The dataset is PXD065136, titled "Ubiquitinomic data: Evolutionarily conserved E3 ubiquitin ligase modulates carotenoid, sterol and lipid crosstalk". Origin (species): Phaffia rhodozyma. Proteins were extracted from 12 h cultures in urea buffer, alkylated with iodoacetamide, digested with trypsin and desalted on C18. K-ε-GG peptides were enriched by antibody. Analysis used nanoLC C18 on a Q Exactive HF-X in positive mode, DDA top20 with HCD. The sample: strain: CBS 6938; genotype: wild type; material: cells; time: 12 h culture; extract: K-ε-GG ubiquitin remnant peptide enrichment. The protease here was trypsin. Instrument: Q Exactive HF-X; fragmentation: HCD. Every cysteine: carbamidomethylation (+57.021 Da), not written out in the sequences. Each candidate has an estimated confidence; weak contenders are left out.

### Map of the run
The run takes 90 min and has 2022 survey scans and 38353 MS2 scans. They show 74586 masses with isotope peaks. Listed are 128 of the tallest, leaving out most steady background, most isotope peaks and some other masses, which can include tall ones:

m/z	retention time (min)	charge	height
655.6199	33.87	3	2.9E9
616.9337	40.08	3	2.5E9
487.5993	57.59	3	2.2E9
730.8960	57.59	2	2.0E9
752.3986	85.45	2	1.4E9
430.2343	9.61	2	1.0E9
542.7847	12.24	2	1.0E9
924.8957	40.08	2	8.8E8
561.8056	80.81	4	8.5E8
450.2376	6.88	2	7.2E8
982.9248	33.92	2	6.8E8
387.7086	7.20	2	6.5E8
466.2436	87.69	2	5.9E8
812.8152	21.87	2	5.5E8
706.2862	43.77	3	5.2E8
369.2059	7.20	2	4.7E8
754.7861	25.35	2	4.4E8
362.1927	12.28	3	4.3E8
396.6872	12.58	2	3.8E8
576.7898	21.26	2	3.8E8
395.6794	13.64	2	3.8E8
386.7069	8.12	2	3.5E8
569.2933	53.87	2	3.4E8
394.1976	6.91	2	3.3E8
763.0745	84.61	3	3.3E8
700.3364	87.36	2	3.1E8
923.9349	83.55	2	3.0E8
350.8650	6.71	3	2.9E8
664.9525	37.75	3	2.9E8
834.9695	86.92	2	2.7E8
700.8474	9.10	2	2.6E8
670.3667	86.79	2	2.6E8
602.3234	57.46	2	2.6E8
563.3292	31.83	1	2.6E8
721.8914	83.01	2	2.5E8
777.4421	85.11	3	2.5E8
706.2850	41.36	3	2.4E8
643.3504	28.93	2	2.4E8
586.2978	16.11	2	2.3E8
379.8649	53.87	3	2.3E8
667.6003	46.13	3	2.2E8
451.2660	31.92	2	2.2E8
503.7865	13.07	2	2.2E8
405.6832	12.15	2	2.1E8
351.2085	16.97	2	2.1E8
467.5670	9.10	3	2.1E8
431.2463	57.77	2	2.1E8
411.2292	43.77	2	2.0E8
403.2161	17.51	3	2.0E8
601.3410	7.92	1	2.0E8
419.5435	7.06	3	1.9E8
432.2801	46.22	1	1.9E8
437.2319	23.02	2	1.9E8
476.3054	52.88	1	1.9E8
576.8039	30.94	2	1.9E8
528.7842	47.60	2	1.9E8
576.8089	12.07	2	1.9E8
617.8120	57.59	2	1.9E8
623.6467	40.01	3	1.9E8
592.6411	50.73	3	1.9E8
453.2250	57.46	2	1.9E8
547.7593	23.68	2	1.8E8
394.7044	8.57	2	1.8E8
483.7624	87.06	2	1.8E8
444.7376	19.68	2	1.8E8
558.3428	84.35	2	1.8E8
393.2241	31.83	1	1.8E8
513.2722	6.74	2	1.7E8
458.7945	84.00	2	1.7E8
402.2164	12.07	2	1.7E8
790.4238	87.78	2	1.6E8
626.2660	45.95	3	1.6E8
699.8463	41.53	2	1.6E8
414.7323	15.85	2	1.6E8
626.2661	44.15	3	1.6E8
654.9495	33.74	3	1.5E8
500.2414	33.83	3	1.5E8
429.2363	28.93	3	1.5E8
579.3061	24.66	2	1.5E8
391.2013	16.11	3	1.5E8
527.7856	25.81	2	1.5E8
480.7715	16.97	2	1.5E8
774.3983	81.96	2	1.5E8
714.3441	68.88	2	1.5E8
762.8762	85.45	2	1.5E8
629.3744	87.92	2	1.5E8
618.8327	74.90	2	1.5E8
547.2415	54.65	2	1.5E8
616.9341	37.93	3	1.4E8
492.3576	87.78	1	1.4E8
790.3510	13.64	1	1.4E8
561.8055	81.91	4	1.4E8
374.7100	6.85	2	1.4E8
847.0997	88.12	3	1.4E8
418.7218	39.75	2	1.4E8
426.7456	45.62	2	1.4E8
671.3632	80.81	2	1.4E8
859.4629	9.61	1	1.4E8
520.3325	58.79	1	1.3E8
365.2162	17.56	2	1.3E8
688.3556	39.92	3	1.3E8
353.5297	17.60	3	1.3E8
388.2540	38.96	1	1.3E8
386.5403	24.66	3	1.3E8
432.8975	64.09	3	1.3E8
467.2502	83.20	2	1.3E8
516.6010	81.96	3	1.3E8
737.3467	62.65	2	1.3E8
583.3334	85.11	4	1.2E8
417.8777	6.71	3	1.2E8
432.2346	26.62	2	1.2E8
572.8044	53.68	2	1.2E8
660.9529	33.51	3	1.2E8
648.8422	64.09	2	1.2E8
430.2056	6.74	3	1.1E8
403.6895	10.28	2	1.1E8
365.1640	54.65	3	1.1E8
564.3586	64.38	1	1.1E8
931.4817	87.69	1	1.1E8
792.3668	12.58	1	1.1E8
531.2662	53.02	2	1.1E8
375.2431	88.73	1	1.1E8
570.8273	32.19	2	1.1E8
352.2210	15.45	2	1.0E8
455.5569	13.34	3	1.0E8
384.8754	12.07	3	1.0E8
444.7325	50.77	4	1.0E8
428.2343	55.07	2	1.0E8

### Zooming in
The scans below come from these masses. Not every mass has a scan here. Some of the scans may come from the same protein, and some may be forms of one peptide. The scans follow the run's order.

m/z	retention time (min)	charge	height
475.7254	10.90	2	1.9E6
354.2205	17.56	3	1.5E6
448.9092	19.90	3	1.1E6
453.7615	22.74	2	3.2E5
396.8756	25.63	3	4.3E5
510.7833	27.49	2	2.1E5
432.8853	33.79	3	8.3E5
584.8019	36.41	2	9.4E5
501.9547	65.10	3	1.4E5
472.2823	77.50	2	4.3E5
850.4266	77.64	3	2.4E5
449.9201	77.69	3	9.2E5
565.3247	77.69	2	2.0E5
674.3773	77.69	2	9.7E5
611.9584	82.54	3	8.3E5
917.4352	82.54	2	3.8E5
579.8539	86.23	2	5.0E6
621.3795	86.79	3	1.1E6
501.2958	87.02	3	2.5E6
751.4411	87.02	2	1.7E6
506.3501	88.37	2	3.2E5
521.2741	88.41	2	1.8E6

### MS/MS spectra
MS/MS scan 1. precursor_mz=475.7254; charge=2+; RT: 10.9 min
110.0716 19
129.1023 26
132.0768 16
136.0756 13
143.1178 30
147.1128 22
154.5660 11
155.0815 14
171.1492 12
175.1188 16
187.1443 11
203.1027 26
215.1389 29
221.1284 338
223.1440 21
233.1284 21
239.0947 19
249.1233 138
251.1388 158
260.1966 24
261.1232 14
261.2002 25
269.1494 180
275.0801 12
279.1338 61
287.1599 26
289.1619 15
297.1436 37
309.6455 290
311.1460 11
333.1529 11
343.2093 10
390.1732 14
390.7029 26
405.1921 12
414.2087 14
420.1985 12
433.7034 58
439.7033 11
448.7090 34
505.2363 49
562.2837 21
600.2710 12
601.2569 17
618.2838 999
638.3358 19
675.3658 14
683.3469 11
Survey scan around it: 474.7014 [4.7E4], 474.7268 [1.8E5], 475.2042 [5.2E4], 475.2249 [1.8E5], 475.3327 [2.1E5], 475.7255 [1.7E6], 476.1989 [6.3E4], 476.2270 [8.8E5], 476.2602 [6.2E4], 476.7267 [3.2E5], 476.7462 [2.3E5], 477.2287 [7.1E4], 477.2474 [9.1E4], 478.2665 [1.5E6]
Peptide: NCIEQASK selected as M+1
P(correct): 40%
Other possibilities: something else (60%)
Source protein: Eukaryotic translation initiation factor 3 subunit C (NIP1, A0A0F7SM04, Phaffia rhodozyma), if the peptide is right
Ions assigned:
m/z 129.10: y1-H2O
m/z 147.11: y1
m/z 275.08: b2
m/z 562.28: y5
m/z 675.37: y6

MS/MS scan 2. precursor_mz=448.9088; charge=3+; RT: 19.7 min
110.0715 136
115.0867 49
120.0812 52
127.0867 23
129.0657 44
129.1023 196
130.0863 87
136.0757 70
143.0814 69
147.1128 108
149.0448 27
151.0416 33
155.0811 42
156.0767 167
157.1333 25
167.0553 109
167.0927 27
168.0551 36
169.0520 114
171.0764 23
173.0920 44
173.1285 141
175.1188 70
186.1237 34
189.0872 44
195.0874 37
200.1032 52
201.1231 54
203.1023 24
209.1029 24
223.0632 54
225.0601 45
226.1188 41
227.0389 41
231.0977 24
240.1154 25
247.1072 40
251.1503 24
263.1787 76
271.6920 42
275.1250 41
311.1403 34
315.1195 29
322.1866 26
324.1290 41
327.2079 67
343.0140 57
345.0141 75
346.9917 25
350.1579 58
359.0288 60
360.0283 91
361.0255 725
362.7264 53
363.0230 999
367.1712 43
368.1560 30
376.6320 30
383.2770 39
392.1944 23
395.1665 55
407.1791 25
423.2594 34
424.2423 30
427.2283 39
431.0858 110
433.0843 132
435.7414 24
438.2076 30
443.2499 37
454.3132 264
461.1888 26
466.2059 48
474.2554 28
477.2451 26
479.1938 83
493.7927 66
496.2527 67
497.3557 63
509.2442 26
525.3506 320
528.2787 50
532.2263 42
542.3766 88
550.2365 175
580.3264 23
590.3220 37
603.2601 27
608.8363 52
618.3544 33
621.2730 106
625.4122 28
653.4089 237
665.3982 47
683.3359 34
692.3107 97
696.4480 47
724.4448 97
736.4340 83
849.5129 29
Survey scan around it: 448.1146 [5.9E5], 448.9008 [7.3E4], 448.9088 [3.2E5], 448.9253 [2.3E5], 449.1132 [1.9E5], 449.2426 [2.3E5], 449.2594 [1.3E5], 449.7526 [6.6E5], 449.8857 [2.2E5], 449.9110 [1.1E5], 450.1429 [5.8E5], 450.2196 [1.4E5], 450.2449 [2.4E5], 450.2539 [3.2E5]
Peptide: RILAAQAAAEGHH
P(correct): 99%
Source protein: ATPase, F0 complex, subunit J (A0A0F7SMS7, Phaffia rhodozyma)
Ions assigned:
m/z 110.07: Imm-H
m/z 127.09: b2-NH3++
m/z 156.08: y1
m/z 231.10: y4-H2O++
m/z 263.18: b5++
m/z 275.13: y2-H2O
m/z 311.14: y6++
m/z 324.13: int(EGH)
m/z 327.21: b6++
m/z 350.16: y3
m/z 362.73: b7++
m/z 383.28: b3
m/z 395.17: int(AEGH)
m/z 454.31: b4
m/z 461.19: y4-H2O
m/z 497.36: a5
m/z 525.35: b5
m/z 532.23: y5-H2O
m/z 550.24: y5
m/z 603.26: y6-H2O
m/z 621.27: y6
m/z 625.41: a6
m/z 653.41: b6
m/z 692.31: y7
m/z 696.45: a7
m/z 724.44: b7

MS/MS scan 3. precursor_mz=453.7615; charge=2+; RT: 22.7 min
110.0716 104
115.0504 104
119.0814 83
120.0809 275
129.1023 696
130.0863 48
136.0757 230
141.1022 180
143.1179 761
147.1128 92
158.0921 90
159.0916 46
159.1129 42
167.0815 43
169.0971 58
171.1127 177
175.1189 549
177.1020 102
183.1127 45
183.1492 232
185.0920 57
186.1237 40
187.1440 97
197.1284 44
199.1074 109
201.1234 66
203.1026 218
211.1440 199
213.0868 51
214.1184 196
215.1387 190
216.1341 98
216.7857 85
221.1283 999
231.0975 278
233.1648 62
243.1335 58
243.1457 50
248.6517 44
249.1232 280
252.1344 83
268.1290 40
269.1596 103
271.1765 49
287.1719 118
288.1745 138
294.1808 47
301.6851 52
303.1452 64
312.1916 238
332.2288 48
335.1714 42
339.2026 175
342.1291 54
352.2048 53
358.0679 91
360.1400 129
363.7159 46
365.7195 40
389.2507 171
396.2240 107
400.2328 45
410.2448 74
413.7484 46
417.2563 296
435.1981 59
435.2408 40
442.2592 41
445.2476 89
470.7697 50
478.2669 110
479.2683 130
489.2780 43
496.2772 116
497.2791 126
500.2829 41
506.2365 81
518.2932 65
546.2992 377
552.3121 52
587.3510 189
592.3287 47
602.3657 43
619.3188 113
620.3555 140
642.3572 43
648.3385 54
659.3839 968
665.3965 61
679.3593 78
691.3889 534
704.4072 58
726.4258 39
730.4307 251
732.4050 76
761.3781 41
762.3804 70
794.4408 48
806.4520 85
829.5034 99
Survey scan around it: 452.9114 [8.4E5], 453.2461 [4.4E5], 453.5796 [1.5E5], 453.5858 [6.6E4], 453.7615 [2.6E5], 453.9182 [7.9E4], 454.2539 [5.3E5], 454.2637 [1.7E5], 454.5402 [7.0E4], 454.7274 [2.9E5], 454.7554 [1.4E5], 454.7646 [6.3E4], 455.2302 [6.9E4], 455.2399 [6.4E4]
Peptide: SKANAFLR
P(correct): 99%
Source protein: Eukaryotic translation initiation factor 3 subunit C (NIP1, A0A0F7SM04, Phaffia rhodozyma)
Ions assigned:
m/z 120.08: Imm-F
m/z 158.09: y1-NH3
m/z 175.12: y1
m/z 199.11: b2-NH3
m/z 216.13: b2
m/z 269.16: b3-H2O
m/z 271.18: y2-NH3
m/z 287.17: b3
m/z 410.24: y7++
m/z 445.25: prec-NH3++
m/z 489.28: y4-NH3
m/z 619.32: b6
m/z 620.36: y5
m/z 691.39: y6
m/z 704.41: a7
m/z 732.41: b7

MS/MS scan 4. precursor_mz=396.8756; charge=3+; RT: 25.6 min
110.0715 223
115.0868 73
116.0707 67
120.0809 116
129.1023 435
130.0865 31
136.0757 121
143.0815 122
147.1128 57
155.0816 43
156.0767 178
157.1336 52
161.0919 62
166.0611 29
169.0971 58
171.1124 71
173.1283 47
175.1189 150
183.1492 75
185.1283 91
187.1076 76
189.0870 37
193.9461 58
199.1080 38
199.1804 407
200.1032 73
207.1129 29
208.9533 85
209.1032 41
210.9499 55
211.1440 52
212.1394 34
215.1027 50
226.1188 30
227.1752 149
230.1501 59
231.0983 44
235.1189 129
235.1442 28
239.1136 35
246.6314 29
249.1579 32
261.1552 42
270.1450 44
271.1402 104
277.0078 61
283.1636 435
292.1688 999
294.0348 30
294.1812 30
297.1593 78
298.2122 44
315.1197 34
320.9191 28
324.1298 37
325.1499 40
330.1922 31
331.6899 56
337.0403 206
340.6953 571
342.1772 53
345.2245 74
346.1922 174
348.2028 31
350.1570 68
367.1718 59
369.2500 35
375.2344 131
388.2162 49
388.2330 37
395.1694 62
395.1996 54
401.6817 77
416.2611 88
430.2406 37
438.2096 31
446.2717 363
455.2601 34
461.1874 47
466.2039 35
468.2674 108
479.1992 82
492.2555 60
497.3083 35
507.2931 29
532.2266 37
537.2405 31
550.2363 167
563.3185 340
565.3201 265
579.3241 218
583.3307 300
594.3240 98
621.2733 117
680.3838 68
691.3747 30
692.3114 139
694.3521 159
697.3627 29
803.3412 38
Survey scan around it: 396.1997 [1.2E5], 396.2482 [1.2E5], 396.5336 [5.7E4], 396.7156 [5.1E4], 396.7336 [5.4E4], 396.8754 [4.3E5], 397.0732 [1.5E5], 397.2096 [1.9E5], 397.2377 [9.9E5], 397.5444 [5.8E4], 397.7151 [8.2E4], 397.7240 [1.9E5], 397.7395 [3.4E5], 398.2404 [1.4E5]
Against scan 2, the neutral mass is about 156.10 Da lighter. The peaks in common include scan 2's y1, y3, y5, y6 and y7. Moved by the same mass: that scan's b3 to 227.18 (b2 here), b4 to 298.21 (b3 here), b5 to 369.25 (b4 here), b6 to 497.31 (b5 here).
Peptide: ILAAQAAAEGHH
P(correct): 99%
Source protein: ATPase, F0 complex, subunit J (A0A0F7SMS7, Phaffia rhodozyma)
Ions assigned:
m/z 110.07: Imm-H
m/z 156.08: y1
m/z 199.18: a2
m/z 227.18: b2
m/z 231.10: y4-H2O++
m/z 298.21: b3
m/z 350.16: y3
m/z 369.25: b4
m/z 401.68: y8-H2O++
m/z 461.19: y4-H2O
m/z 479.20: y4
m/z 497.31: b5
m/z 532.23: y5-H2O
m/z 550.24: y5
m/z 621.27: y6
m/z 692.31: y7
m/z 803.34: y8-NH3

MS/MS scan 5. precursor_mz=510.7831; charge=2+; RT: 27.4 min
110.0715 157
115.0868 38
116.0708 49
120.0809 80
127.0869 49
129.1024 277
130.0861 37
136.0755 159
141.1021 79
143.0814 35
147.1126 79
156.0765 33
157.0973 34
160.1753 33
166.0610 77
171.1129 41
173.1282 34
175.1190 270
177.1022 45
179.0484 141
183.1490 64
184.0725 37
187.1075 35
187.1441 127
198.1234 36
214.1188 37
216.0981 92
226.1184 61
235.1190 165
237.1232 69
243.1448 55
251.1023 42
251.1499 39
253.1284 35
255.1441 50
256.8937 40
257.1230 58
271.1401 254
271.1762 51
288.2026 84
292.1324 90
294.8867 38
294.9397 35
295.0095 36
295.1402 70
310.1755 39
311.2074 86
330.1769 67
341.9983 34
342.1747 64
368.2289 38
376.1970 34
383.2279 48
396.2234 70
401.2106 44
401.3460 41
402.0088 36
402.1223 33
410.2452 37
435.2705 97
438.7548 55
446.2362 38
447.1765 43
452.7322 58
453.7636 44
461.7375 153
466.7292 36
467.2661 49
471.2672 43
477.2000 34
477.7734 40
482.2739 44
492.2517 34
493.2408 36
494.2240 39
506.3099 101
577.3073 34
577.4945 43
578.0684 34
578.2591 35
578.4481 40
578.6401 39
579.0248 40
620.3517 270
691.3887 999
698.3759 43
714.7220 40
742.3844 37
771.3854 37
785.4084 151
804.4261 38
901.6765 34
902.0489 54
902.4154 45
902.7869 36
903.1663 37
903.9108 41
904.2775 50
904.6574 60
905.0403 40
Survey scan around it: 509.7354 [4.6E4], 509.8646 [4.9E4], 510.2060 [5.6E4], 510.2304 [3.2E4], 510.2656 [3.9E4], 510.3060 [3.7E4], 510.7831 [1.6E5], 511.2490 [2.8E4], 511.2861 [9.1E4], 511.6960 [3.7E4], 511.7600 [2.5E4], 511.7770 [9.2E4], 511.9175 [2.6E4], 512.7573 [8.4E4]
Against scan 3, the neutral mass is about 114.04 Da heavier. The peaks in common include that scan's y1, y5 and y6. Moved by the same mass, divided by the ion's charge: scan 3's b2 to 330.18, b3 to 401.21, y7++ to 467.27.
Peptide: SK[+114.0429]ANAFLR
P(correct): 99%
Source protein: Eukaryotic translation initiation factor 3 subunit C (NIP1, A0A0F7SM04, Phaffia rhodozyma)
Ions assigned:
m/z 120.08: Imm-F
m/z 175.12: y1
m/z 257.12: int(ANA)
m/z 271.18: y2-NH3
m/z 288.20: y2
m/z 330.18: b2
m/z 401.21: b3
m/z 435.27: y3
m/z 446.24: int(NAFL)
m/z 467.27: y7++
m/z 506.31: y4
m/z 620.35: y5
m/z 691.39: y6

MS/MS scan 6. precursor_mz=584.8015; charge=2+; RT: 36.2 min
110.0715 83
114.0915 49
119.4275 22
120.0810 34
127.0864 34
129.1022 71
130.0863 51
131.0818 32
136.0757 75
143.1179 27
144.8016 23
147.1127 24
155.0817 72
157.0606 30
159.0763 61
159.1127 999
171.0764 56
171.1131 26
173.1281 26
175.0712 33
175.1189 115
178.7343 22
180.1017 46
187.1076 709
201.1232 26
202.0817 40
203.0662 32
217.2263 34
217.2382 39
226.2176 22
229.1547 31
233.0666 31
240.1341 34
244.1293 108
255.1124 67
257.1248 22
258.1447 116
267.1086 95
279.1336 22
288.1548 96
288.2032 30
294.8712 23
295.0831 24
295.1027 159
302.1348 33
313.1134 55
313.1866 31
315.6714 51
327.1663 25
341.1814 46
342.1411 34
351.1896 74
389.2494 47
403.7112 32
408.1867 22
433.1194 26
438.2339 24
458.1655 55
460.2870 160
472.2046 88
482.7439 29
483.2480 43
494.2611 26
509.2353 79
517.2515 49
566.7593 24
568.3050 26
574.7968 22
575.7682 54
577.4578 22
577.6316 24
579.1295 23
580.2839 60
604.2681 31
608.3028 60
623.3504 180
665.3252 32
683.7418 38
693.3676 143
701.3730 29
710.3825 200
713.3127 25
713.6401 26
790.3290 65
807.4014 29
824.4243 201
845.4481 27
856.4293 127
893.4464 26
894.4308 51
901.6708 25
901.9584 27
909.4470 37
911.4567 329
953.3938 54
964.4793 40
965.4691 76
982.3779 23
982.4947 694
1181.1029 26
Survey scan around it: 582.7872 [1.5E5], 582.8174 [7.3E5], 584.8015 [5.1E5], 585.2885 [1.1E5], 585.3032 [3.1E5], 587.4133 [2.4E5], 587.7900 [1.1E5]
Peptide: SVASNSYATIR
P(correct): 99%
Source protein: Eukaryotic translation initiation factor 3 subunit C (NIP1, A0A0F7SM04, Phaffia rhodozyma)
Ions assigned:
m/z 131.08: int(AS-CO)
m/z 136.08: Imm-Y
m/z 143.12: int(VA-CO)
m/z 159.08: int(AS)
m/z 159.11: a2
m/z 171.11: int(VA)
m/z 175.12: y1
m/z 187.11: b2
m/z 202.08: int(SN)
m/z 240.13: b3-H2O
m/z 258.14: b3
m/z 288.20: y2
m/z 327.17: b4-H2O
m/z 389.25: y3
m/z 403.71: y7-H2O++
m/z 460.29: y4
m/z 482.74: y9-H2O++
m/z 623.35: y5
m/z 710.38: y6
m/z 807.40: y7-NH3
m/z 824.42: y7
m/z 893.45: y8-H2O
m/z 894.43: y8-NH3
m/z 911.46: y8
m/z 964.48: y9-H2O
m/z 965.47: y9-NH3
m/z 982.49: y9

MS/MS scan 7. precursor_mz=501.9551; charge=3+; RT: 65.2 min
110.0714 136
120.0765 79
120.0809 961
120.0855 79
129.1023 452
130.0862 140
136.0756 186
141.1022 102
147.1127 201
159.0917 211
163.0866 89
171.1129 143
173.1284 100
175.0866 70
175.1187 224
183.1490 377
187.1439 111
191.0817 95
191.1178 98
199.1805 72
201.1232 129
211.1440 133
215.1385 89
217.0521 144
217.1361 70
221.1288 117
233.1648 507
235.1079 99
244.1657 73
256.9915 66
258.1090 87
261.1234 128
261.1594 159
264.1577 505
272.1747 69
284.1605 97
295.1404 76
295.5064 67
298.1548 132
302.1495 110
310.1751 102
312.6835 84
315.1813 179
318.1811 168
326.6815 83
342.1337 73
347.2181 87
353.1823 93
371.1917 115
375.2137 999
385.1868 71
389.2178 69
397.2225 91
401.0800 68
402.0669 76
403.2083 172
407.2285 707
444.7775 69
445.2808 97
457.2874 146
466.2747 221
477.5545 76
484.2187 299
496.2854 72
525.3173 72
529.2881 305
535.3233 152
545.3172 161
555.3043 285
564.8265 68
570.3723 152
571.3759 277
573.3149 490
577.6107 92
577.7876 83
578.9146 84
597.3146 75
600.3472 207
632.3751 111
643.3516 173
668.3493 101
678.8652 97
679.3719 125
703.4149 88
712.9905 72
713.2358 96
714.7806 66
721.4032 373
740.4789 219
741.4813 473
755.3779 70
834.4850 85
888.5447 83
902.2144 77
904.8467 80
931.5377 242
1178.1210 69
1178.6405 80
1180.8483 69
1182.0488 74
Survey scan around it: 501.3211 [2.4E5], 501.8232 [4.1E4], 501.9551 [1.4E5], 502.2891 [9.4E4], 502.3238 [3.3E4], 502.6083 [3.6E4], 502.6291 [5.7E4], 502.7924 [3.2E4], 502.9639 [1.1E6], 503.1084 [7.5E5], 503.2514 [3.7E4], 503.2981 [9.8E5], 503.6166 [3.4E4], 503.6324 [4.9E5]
Peptide: RAFPTPIWKPYK
P(correct): 99%
Source protein: ATPase, F0 complex, subunit J (A0A0F7SMS7, Phaffia rhodozyma)
Ions assigned:
m/z 120.08: Imm-F
m/z 129.10: y1-H2O
m/z 130.09: y1-NH3
m/z 136.08: Imm-Y
m/z 147.11: y1
m/z 159.09: Imm-W
m/z 310.18: y2
m/z 326.68: b6-H2O++
m/z 347.22: a3
m/z 375.21: b3
m/z 389.22: y3-H2O
m/z 397.22: int(PIW)
m/z 407.23: y3
m/z 466.27: y7++
m/z 525.32: int(PIWK)
m/z 535.32: y4
m/z 545.32: a5
m/z 555.30: b5-H2O
m/z 573.31: b5
m/z 679.37: b11++
m/z 721.40: y5
m/z 834.49: y6
m/z 931.54: y7
Probable second peptide in the scan: LFGLLGRPK/2 at m/z 500.82, with y2 244.17, b2 261.16, b3 318.18, y4 457.29, y5 570.37, y7 740.48

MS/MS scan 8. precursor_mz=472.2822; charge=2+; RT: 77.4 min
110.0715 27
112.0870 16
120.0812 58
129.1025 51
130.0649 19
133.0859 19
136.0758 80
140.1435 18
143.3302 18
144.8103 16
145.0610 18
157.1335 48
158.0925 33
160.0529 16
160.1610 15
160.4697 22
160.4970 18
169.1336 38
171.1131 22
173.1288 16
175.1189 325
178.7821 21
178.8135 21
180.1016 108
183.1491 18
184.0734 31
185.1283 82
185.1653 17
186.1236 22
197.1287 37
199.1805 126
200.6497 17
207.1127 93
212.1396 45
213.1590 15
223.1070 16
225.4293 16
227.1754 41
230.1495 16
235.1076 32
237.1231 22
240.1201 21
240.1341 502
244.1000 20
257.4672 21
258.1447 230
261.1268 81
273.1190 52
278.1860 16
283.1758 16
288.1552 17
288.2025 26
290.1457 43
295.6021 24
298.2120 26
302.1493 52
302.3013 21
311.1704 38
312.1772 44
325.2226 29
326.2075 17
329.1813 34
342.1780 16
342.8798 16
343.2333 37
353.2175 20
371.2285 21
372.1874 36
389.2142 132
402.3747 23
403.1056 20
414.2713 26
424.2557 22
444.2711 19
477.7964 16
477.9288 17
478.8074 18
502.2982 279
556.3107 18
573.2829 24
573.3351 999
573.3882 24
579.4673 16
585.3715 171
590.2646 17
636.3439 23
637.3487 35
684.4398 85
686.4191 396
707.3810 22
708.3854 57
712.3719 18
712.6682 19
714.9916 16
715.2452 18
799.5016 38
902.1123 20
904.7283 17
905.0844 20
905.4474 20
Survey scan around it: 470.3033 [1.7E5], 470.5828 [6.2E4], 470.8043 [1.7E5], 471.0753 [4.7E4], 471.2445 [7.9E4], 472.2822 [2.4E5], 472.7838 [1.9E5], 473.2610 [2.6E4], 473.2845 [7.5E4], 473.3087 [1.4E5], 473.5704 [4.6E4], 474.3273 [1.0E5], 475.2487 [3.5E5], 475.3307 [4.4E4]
Peptide: GSLIALVDR
P(correct): 99%
Source protein: Eukaryotic translation initiation factor 3 subunit C (NIP1, A0A0F7SM04, Phaffia rhodozyma)
Ions assigned:
m/z 112.09: Imm-R-NH3
m/z 145.06: b2
m/z 157.13: int(IA-CO)
m/z 158.09: y1-NH3
m/z 175.12: y1
m/z 185.13: int(IA)
m/z 185.17: int(LV-CO)
m/z 199.18: int(LI-CO)
m/z 213.16: int(LV)
m/z 227.18: int(LI)
m/z 230.15: a3
m/z 240.13: b3-H2O
m/z 258.14: b3
m/z 273.12: y2-NH3
m/z 290.15: y2
m/z 298.21: int(LIA)
m/z 343.23: a4
m/z 353.22: b4-H2O
m/z 371.23: b4
m/z 372.19: y3-NH3
m/z 389.21: y3
m/z 424.26: b5-H2O
m/z 502.30: y4
m/z 556.31: y5-NH3
m/z 573.34: y5
m/z 686.42: y6
m/z 799.50: y7

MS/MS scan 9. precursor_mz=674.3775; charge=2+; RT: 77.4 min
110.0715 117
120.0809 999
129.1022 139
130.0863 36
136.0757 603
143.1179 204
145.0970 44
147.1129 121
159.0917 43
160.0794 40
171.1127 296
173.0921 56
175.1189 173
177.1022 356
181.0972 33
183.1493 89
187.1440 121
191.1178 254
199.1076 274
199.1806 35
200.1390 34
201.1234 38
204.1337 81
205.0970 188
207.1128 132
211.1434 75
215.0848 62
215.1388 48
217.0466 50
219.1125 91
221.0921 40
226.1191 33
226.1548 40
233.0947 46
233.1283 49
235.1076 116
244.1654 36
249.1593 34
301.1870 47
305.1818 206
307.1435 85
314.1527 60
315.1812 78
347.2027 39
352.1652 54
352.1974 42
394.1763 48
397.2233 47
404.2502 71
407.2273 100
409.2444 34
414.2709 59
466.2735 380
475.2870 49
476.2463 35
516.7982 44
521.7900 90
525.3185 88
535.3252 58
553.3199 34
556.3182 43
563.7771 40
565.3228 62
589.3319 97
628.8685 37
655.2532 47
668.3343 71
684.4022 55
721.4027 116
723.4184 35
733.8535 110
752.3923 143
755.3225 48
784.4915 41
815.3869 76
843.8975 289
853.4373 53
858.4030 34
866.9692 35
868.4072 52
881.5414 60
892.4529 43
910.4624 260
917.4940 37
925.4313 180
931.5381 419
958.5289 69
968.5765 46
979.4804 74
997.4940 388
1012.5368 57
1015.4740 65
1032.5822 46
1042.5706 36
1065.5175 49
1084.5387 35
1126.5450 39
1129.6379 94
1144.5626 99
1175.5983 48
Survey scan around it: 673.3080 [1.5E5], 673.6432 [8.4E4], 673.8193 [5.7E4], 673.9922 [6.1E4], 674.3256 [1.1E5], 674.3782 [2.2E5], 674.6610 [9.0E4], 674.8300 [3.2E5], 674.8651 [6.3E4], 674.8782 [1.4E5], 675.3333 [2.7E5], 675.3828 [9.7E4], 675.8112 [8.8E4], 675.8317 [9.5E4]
Compared with scan 7, the neutral mass is about 156.10 Da lighter. Recurring here: scan 7's y1, y3, y4, y5, y7 and y7++. Moved by the same mass: scan 7's b3 to 219.11 (b2 here).
Peptide: AFPTPIWKPYK
P(correct): 98%
Source protein: ATPase, F0 complex, subunit J (A0A0F7SMS7, Phaffia rhodozyma)
Ions assigned:
m/z 120.08: Imm-F
m/z 129.10: y1-H2O
m/z 130.09: y1-NH3
m/z 136.08: Imm-Y
m/z 147.11: y1
m/z 159.09: Imm-W
m/z 191.12: a2
m/z 219.11: b2
m/z 397.22: int(PIW)
m/z 407.23: y3
m/z 409.24: int(PTPI)
m/z 466.27: y7++
m/z 516.80: y8++
m/z 525.32: int(PIWK)
m/z 535.33: y4
m/z 556.32: y9-H2O++
m/z 565.32: y9++
m/z 721.40: y5
m/z 723.42: int(PTPIWK)
m/z 931.54: y7
m/z 1032.58: y8
m/z 1129.64: y9
Probable second peptide in the scan: GFFSGTYNAVTGK/2 at m/z 674.83, with y2 204.13, b2 205.10, y3 305.18, b3 352.17, y4 404.25, y5 475.29, y6 589.33, y7 752.39, y8 853.44, y9 910.46, y10 997.49, y11 1144.56

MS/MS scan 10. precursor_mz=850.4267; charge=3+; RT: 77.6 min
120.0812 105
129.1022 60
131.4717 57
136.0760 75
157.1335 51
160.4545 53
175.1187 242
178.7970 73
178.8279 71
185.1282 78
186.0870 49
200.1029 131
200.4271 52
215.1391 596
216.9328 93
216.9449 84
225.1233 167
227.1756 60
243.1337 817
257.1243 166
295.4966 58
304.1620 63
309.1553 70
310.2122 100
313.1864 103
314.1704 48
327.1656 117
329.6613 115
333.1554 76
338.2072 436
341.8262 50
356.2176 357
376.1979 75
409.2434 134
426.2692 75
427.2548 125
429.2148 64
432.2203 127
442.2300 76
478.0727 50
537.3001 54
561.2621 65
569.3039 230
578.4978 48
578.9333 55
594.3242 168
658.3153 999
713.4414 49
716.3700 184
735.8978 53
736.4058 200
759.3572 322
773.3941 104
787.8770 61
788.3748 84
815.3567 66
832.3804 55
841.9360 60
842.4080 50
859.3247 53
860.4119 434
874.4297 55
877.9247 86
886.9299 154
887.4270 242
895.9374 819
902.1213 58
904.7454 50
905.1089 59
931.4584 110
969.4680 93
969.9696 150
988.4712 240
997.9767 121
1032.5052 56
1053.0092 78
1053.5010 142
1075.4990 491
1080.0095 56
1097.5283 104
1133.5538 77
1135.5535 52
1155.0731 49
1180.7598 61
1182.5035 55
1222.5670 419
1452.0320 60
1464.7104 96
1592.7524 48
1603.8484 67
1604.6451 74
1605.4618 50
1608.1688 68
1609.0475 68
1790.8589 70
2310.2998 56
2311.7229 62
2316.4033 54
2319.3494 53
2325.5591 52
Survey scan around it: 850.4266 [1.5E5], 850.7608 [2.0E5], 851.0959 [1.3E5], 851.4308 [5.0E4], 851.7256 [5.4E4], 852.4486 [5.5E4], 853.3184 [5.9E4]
Peptide: ELLAQGFPTQK[+114.0429]FSQTTPEQER
P(correct): 99%
Source protein: Eukaryotic translation initiation factor 3 subunit C (NIP1, A0A0F7SM04, Phaffia rhodozyma)
Ions assigned:
m/z 120.08: Imm-F
m/z 157.13: int(LA-CO)
m/z 175.12: y1
m/z 185.13: int(LA)
m/z 186.09: int(QG)
m/z 200.10: int(AQ)
m/z 215.14: a2
m/z 225.12: b2-H2O
m/z 227.18: int(LL)
m/z 243.13: b2
m/z 257.12: int(AQG)
m/z 304.16: y2
m/z 309.16: int(PTQ-H2O)
m/z 313.19: int(LAQ)
m/z 327.17: int(PTQ)
m/z 329.66: y5++
m/z 333.16: int(QGF)
m/z 338.21: b3-H2O
m/z 356.22: b3
m/z 409.24: b4-H2O
m/z 426.27: int(LLAQ)
m/z 427.25: b4
m/z 432.22: y3
m/z 537.30: b5-H2O
m/z 561.26: y4
m/z 569.30: int(PTQK[+114.0429])
m/z 594.32: b6-H2O
m/z 658.32: y5
m/z 716.37: int(PTQK[+114.0429]F)
m/z 759.36: y6
m/z 787.88: y12-H2O++
m/z 788.37: y12-NH3++
m/z 842.41: y7-H2O
m/z 860.41: y7
m/z 886.93: y14-H2O++
m/z 887.43: y14-H2O++ iso1
m/z 895.94: y14++
m/z 969.47: y15++
m/z 969.97: y15++ iso1
m/z 988.47: y8
m/z 997.98: y16++
m/z 1053.01: y17-H2O++
m/z 1053.50: y17-NH3++
m/z 1075.50: y9
m/z 1097.53: y18++
m/z 1222.57: y10
m/z 1464.71: y11
m/z 1592.75: y12
m/z 1790.86: y14

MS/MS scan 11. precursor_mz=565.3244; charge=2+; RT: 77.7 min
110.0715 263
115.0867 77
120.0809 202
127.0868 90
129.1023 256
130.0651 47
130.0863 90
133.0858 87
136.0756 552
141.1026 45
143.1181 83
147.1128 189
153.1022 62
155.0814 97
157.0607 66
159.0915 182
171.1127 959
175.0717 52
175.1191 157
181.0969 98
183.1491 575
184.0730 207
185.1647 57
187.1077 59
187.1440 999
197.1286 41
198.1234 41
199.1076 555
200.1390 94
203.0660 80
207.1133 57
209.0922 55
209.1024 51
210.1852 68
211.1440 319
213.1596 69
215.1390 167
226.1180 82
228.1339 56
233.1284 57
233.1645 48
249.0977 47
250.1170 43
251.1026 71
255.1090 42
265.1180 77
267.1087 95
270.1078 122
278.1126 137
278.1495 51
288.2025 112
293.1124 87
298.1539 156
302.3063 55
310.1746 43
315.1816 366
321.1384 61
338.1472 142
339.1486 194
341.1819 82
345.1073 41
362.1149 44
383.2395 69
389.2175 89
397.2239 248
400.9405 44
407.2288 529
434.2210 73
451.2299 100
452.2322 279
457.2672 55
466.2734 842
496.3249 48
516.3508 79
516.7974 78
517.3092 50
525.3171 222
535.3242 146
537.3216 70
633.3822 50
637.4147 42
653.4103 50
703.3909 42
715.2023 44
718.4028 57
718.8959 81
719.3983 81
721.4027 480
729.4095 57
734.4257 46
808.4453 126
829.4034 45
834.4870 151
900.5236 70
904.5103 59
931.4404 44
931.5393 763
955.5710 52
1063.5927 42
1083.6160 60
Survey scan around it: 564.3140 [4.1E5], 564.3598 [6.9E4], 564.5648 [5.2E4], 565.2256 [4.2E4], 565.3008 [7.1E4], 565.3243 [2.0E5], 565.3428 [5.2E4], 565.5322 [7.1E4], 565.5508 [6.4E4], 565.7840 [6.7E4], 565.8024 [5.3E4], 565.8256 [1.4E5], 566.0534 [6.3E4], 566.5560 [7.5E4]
Compared with scan 9, this peptide measures about 218.11 Da lighter. The two peak together, so the shorter may have broken off the longer in the ion source. Shared peaks include that scan's y1, y3, y4, y5, y7, y7++ and y8++.
Peptide: PTPIWKPYK
P(correct): 99%
Source protein: ATPase, F0 complex, subunit J (A0A0F7SMS7, Phaffia rhodozyma)
Ions assigned:
m/z 129.10: y1-H2O
m/z 130.09: y1-NH3
m/z 136.08: Imm-Y
m/z 147.11: y1
m/z 159.09: Imm-W
m/z 171.11: a2
m/z 181.10: b2-H2O
m/z 199.11: b2
m/z 278.15: b3-H2O
m/z 310.17: y2
m/z 389.22: y3-H2O
m/z 397.22: int(PIW)
m/z 407.23: y3
m/z 466.27: y7++
m/z 516.80: y8++
m/z 517.31: y4-H2O
m/z 525.32: int(PIWK)
m/z 535.32: y4
m/z 721.40: y5
m/z 834.49: y6
m/z 931.54: y7

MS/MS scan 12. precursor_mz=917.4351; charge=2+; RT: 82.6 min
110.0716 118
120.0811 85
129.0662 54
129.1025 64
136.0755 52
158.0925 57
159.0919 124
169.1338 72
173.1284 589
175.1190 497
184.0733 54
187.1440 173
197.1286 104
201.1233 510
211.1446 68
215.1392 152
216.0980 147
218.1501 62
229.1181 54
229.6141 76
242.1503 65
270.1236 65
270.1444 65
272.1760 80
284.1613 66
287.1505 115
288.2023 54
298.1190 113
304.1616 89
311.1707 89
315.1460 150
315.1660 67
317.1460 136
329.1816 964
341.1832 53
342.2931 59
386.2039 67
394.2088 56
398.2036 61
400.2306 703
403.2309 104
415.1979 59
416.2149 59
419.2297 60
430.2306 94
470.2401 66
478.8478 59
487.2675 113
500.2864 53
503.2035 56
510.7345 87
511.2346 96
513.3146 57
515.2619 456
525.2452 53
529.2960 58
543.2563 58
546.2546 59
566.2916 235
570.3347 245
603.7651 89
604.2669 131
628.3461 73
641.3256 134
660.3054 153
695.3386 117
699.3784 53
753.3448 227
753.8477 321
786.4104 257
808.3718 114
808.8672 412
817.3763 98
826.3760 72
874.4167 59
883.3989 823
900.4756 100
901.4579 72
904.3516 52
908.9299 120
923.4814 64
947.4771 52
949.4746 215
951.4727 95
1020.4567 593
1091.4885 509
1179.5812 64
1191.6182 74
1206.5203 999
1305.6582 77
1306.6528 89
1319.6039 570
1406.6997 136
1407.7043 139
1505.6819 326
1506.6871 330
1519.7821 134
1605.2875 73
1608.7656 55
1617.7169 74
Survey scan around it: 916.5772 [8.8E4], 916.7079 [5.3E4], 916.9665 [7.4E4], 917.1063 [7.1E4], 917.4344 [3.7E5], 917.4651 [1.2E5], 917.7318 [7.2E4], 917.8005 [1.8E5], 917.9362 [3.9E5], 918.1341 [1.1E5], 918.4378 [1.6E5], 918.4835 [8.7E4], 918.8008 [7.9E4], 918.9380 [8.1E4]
Peptide: SLQWIDAHGMEYVER
P(correct): 99%
Source protein: Eukaryotic translation initiation factor 3 subunit C (NIP1, A0A0F7SM04, Phaffia rhodozyma)
Ions assigned:
m/z 110.07: Imm-H
m/z 136.08: Imm-Y
m/z 158.09: y1-NH3
m/z 159.09: Imm-W
m/z 173.13: a2
m/z 175.12: y1
m/z 201.12: b2
m/z 229.12: int(ID)
m/z 242.15: int(LQ)
m/z 287.15: int(QW-CO)
m/z 304.16: y2
m/z 311.17: b3-H2O
m/z 315.15: int(QW)
m/z 329.18: b3
m/z 386.20: y3-NH3
m/z 403.23: y3
m/z 415.20: int(WID)
m/z 487.27: a4
m/z 510.73: y8++
m/z 511.23: y8++ iso1
m/z 515.26: b4
m/z 543.26: int(QWID)
m/z 546.25: y9++
m/z 566.29: y4
m/z 603.77: y10++
m/z 604.27: y10++ iso1
m/z 628.35: b5
m/z 660.31: y11++
m/z 695.34: y5
m/z 753.34: y12++
m/z 753.85: y12++ iso1
m/z 808.37: y6-H2O
m/z 808.87: y13-NH3++
m/z 817.38: y13++
m/z 826.38: y6
m/z 883.40: y7
m/z 951.47: b8
m/z 1020.46: y8
m/z 1091.49: y9
m/z 1206.52: y10
m/z 1319.60: y11
m/z 1505.68: y12
m/z 1506.69: y12 iso1

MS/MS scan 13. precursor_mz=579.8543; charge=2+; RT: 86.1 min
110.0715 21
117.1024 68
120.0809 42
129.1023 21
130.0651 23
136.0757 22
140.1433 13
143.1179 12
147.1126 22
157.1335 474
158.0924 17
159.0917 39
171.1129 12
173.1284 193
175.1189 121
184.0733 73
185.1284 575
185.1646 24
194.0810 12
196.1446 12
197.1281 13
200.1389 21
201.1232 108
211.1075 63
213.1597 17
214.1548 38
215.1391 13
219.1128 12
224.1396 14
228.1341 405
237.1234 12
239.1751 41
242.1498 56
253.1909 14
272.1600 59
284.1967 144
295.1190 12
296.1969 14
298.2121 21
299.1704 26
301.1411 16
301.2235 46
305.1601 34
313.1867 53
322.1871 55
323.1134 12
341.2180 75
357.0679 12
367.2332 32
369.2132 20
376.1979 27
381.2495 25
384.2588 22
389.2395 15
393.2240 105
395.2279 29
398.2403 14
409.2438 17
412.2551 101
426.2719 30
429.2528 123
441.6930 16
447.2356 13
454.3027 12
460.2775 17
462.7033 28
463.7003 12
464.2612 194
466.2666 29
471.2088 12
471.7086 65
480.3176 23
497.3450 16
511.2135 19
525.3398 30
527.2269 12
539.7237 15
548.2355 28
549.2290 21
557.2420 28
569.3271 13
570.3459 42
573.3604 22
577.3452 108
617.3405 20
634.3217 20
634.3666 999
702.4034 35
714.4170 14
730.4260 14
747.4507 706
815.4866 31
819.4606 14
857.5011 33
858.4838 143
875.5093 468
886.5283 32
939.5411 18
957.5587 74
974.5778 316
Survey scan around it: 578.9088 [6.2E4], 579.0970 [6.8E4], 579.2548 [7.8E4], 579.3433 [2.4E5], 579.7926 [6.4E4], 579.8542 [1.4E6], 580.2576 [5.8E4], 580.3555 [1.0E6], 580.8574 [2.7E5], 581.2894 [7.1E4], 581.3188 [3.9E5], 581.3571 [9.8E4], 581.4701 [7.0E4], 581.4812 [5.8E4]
Peptide: AIVQLGLAAFR
P(correct): 99%
Source protein: Eukaryotic translation initiation factor 3 subunit C (NIP1, A0A0F7SM04, Phaffia rhodozyma)
Ions assigned:
m/z 120.08: Imm-F
m/z 143.12: int(LG-CO)
m/z 157.13: a2
m/z 158.09: y1-NH3
m/z 171.11: int(LG)
m/z 175.12: y1
m/z 185.13: b2
m/z 185.16: int(IV-CO)
m/z 200.14: int(VQ-CO)
m/z 213.16: int(IV)
m/z 214.15: int(QL-CO)
m/z 219.11: int(AF)
m/z 228.13: int(VQ)
m/z 242.15: int(QL)
m/z 284.20: b3
m/z 299.17: int(QLG)
m/z 305.16: y2-NH3
m/z 313.19: int(GLAA)
m/z 322.19: y2
m/z 341.22: int(IVQ)
m/z 376.20: y3-NH3
m/z 384.26: a4
m/z 393.22: y3
m/z 395.23: b4-NH3
m/z 398.24: int(VQLG)
m/z 412.26: b4
m/z 447.24: y4-NH3
m/z 454.30: int(IVQL)
m/z 464.26: y4
m/z 497.35: a5
m/z 525.34: b5
m/z 577.35: y5
m/z 617.34: y6-NH3
m/z 634.37: y6
m/z 730.43: y7-NH3
m/z 747.45: y7
m/z 858.48: y8-NH3
m/z 875.51: y8
m/z 957.56: y9-NH3
m/z 974.58: y9

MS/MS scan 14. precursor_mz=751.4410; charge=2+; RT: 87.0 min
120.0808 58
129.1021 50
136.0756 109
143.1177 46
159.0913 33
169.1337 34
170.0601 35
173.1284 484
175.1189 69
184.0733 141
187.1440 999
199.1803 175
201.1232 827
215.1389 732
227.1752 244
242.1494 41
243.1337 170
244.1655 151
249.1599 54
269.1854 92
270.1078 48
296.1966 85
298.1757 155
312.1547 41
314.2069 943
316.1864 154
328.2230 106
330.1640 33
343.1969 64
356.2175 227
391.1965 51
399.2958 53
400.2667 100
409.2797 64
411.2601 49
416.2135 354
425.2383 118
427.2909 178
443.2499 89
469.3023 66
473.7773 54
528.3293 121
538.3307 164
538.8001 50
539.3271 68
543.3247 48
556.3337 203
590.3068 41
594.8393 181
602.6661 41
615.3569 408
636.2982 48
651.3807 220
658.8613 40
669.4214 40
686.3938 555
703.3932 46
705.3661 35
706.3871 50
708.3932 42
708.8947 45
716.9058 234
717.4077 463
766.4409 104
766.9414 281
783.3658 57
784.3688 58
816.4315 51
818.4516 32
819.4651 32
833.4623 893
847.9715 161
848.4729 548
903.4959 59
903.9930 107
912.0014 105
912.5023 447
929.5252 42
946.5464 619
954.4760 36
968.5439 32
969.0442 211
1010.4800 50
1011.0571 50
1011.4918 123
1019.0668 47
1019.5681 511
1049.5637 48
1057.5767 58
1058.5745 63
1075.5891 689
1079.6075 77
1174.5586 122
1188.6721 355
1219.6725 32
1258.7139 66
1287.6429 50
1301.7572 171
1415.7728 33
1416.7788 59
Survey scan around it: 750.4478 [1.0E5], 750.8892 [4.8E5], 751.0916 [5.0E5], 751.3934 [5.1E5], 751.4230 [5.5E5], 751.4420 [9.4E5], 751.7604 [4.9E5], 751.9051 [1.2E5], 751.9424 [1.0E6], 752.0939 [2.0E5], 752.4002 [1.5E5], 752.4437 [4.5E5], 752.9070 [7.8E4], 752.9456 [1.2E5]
Peptide: SILLELFASQRPK
P(correct): 99%
Source protein: Eukaryotic translation initiation factor 3 subunit C (NIP1, A0A0F7SM04, Phaffia rhodozyma)
Ions assigned:
m/z 120.08: Imm-F
m/z 129.10: y1-H2O
m/z 173.13: a2
m/z 199.18: int(IL-CO)
m/z 201.12: b2
m/z 227.18: int(IL)
m/z 243.13: int(LE)
m/z 244.17: y2
m/z 296.20: b3-H2O
m/z 314.21: b3
m/z 356.22: int(LLE)
m/z 399.30: a4
m/z 400.27: y3
m/z 409.28: b4-H2O
m/z 427.29: b4
m/z 469.30: int(ILLE)
m/z 473.78: y8++
m/z 528.33: y4
m/z 556.33: b5
m/z 594.84: y10++
m/z 615.36: y5
m/z 651.38: y11++
m/z 669.42: b6
m/z 686.39: y6
m/z 816.43: y7-NH3
m/z 833.46: y7
m/z 929.53: y8-NH3
m/z 946.55: y8
m/z 1057.58: y9-H2O
m/z 1058.57: y9-H2O iso1
m/z 1075.59: y9
m/z 1188.67: y10
m/z 1258.71: b11
m/z 1301.76: y11
Probable second peptide in the scan: TLLYGGIFGYPGDK/2 at m/z 750.89, with b2 215.14, b3 328.22, y4 416.21, y6 636.30, y7 783.37

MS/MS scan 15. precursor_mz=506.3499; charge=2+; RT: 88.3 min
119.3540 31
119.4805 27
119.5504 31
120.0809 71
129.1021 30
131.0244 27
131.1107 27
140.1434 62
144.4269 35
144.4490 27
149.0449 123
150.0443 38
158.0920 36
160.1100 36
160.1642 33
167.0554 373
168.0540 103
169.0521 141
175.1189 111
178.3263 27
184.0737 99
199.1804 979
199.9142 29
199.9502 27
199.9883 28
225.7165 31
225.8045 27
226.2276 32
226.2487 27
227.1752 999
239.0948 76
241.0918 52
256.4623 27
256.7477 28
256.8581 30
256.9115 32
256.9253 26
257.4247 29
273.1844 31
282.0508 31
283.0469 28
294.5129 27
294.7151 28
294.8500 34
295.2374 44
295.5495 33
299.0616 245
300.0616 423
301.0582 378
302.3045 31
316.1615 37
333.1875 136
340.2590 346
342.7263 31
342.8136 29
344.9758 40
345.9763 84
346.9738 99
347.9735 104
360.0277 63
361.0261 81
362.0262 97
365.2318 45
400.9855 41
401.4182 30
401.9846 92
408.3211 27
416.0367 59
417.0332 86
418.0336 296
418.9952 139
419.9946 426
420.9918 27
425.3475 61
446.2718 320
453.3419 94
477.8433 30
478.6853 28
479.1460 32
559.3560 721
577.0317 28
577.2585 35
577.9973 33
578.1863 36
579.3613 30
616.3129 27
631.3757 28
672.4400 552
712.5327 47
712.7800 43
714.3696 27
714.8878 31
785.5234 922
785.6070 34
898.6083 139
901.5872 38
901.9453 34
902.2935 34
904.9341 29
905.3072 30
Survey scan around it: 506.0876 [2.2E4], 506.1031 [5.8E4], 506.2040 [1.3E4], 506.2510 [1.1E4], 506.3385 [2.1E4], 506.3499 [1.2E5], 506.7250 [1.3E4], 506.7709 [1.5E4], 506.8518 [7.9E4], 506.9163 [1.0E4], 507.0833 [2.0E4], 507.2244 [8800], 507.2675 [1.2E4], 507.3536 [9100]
Peptide: ILLILLSAR
P(correct): 99%
Source protein: Eukaryotic translation initiation factor 3 subunit C (NIP1, A0A0F7SM04, Phaffia rhodozyma)
Ions assigned:
m/z 158.09: y1-NH3
m/z 175.12: y1
m/z 199.18: a2
m/z 227.18: b2
m/z 316.16: y3-NH3
m/z 333.19: y3
m/z 340.26: b3
m/z 425.35: a4
m/z 446.27: y4
m/z 453.34: b4
m/z 559.36: y5
m/z 672.44: y6
m/z 785.52: y7
m/z 898.61: y8

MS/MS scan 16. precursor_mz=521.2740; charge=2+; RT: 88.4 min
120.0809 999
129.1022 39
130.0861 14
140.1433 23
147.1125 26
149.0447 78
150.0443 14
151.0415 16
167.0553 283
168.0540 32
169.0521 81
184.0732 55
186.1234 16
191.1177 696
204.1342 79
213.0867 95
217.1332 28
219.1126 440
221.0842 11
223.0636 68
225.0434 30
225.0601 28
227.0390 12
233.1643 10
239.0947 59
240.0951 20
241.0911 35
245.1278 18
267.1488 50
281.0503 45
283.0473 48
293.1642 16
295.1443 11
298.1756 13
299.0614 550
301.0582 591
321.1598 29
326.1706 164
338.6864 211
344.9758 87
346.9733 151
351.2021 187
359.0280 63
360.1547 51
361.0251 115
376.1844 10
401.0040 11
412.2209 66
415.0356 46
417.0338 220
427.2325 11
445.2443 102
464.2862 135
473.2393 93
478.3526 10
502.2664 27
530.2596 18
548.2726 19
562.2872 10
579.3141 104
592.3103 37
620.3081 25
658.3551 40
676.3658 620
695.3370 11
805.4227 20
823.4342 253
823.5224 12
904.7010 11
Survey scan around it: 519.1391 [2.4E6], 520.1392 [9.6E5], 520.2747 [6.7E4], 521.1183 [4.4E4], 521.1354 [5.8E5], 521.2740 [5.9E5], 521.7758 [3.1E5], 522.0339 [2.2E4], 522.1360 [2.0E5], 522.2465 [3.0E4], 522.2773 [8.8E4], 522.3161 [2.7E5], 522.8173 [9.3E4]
Peptide: AFFPDLFGK
P(correct): 99%
Source protein: ATPase, F0 complex, subunit J (A0A0F7SMS7, Phaffia rhodozyma)
Ions assigned:
m/z 120.08: Imm-F
m/z 129.10: y1-H2O
m/z 130.09: y1-NH3
m/z 147.11: y1
m/z 186.12: y2-H2O
m/z 191.12: a2
m/z 204.13: y2
m/z 213.09: int(PD)
m/z 217.13: int(FP-CO)
m/z 219.11: b2
m/z 245.13: int(FP)
m/z 267.15: int(FF-CO)
m/z 295.14: int(FF)
m/z 326.17: int(PDL)
m/z 338.69: y6++
m/z 351.20: y3
m/z 360.15: int(FPD)
m/z 376.18: int(DLF)
m/z 412.22: y7++
m/z 464.29: y4
m/z 473.24: int(FPDL)
m/z 530.26: int(PDLFG)
m/z 562.29: y5-NH3
m/z 579.31: y5
m/z 658.36: y6-H2O
m/z 676.37: y6
m/z 805.42: y7-H2O
m/z 823.43: y7

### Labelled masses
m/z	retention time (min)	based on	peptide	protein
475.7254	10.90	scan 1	NCIEQASK selected as M+1 (only a guess)	NIP1, if the peptide is right
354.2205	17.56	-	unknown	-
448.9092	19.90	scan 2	RILAAQAAAEGHH	ATPase, F0 complex, subunit J (A0A0F7SMS7)
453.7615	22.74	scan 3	SKANAFLR	NIP1
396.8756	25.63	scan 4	ILAAQAAAEGHH	ATPase, F0 complex, subunit J (A0A0F7SMS7)
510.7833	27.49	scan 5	SK[+114.0429]ANAFLR	NIP1
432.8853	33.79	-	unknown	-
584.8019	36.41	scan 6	SVASNSYATIR	NIP1
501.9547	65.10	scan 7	RAFPTPIWKPYK	ATPase, F0 complex, subunit J (A0A0F7SMS7)
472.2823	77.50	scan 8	GSLIALVDR	NIP1
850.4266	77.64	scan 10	ELLAQGFPTQK[+114.0429]FSQTTPEQER	NIP1
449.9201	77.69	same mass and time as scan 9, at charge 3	AFPTPIWKPYK	ATPase, F0 complex, subunit J (A0A0F7SMS7)
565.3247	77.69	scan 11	PTPIWKPYK	ATPase, F0 complex, subunit J (A0A0F7SMS7)
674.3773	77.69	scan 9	AFPTPIWKPYK	ATPase, F0 complex, subunit J (A0A0F7SMS7)
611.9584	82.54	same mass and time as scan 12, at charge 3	SLQWIDAHGMEYVER	NIP1
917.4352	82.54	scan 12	SLQWIDAHGMEYVER	NIP1
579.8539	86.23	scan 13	AIVQLGLAAFR	NIP1
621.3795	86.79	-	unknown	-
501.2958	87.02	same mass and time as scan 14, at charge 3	SILLELFASQRPK	NIP1
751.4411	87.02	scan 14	SILLELFASQRPK	NIP1
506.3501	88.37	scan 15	ILLILLSAR	NIP1
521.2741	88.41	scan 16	AFFPDLFGK	ATPase, F0 complex, subunit J (A0A0F7SMS7)

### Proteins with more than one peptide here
- Scans 2, 4, 7, 9, 11 and 16: 6 peptides of ATPase, F0 complex, subunit J (A0A0F7SMS7, Phaffia rhodozyma). These scans cover residues 7-27 and 64-76 of its 76 residues.
- Scans 3, 5, 6, 8, 10, 12, 13, 14 and 15: 8 peptides of Eukaryotic translation initiation factor 3 subunit C (NIP1, A0A0F7SM04, Phaffia rhodozyma). These scans cover residues 85-92, 322-341, 412-420, 428-442, 581-591 and 600-633 of its 903 residues. Scan 1 may belong here too.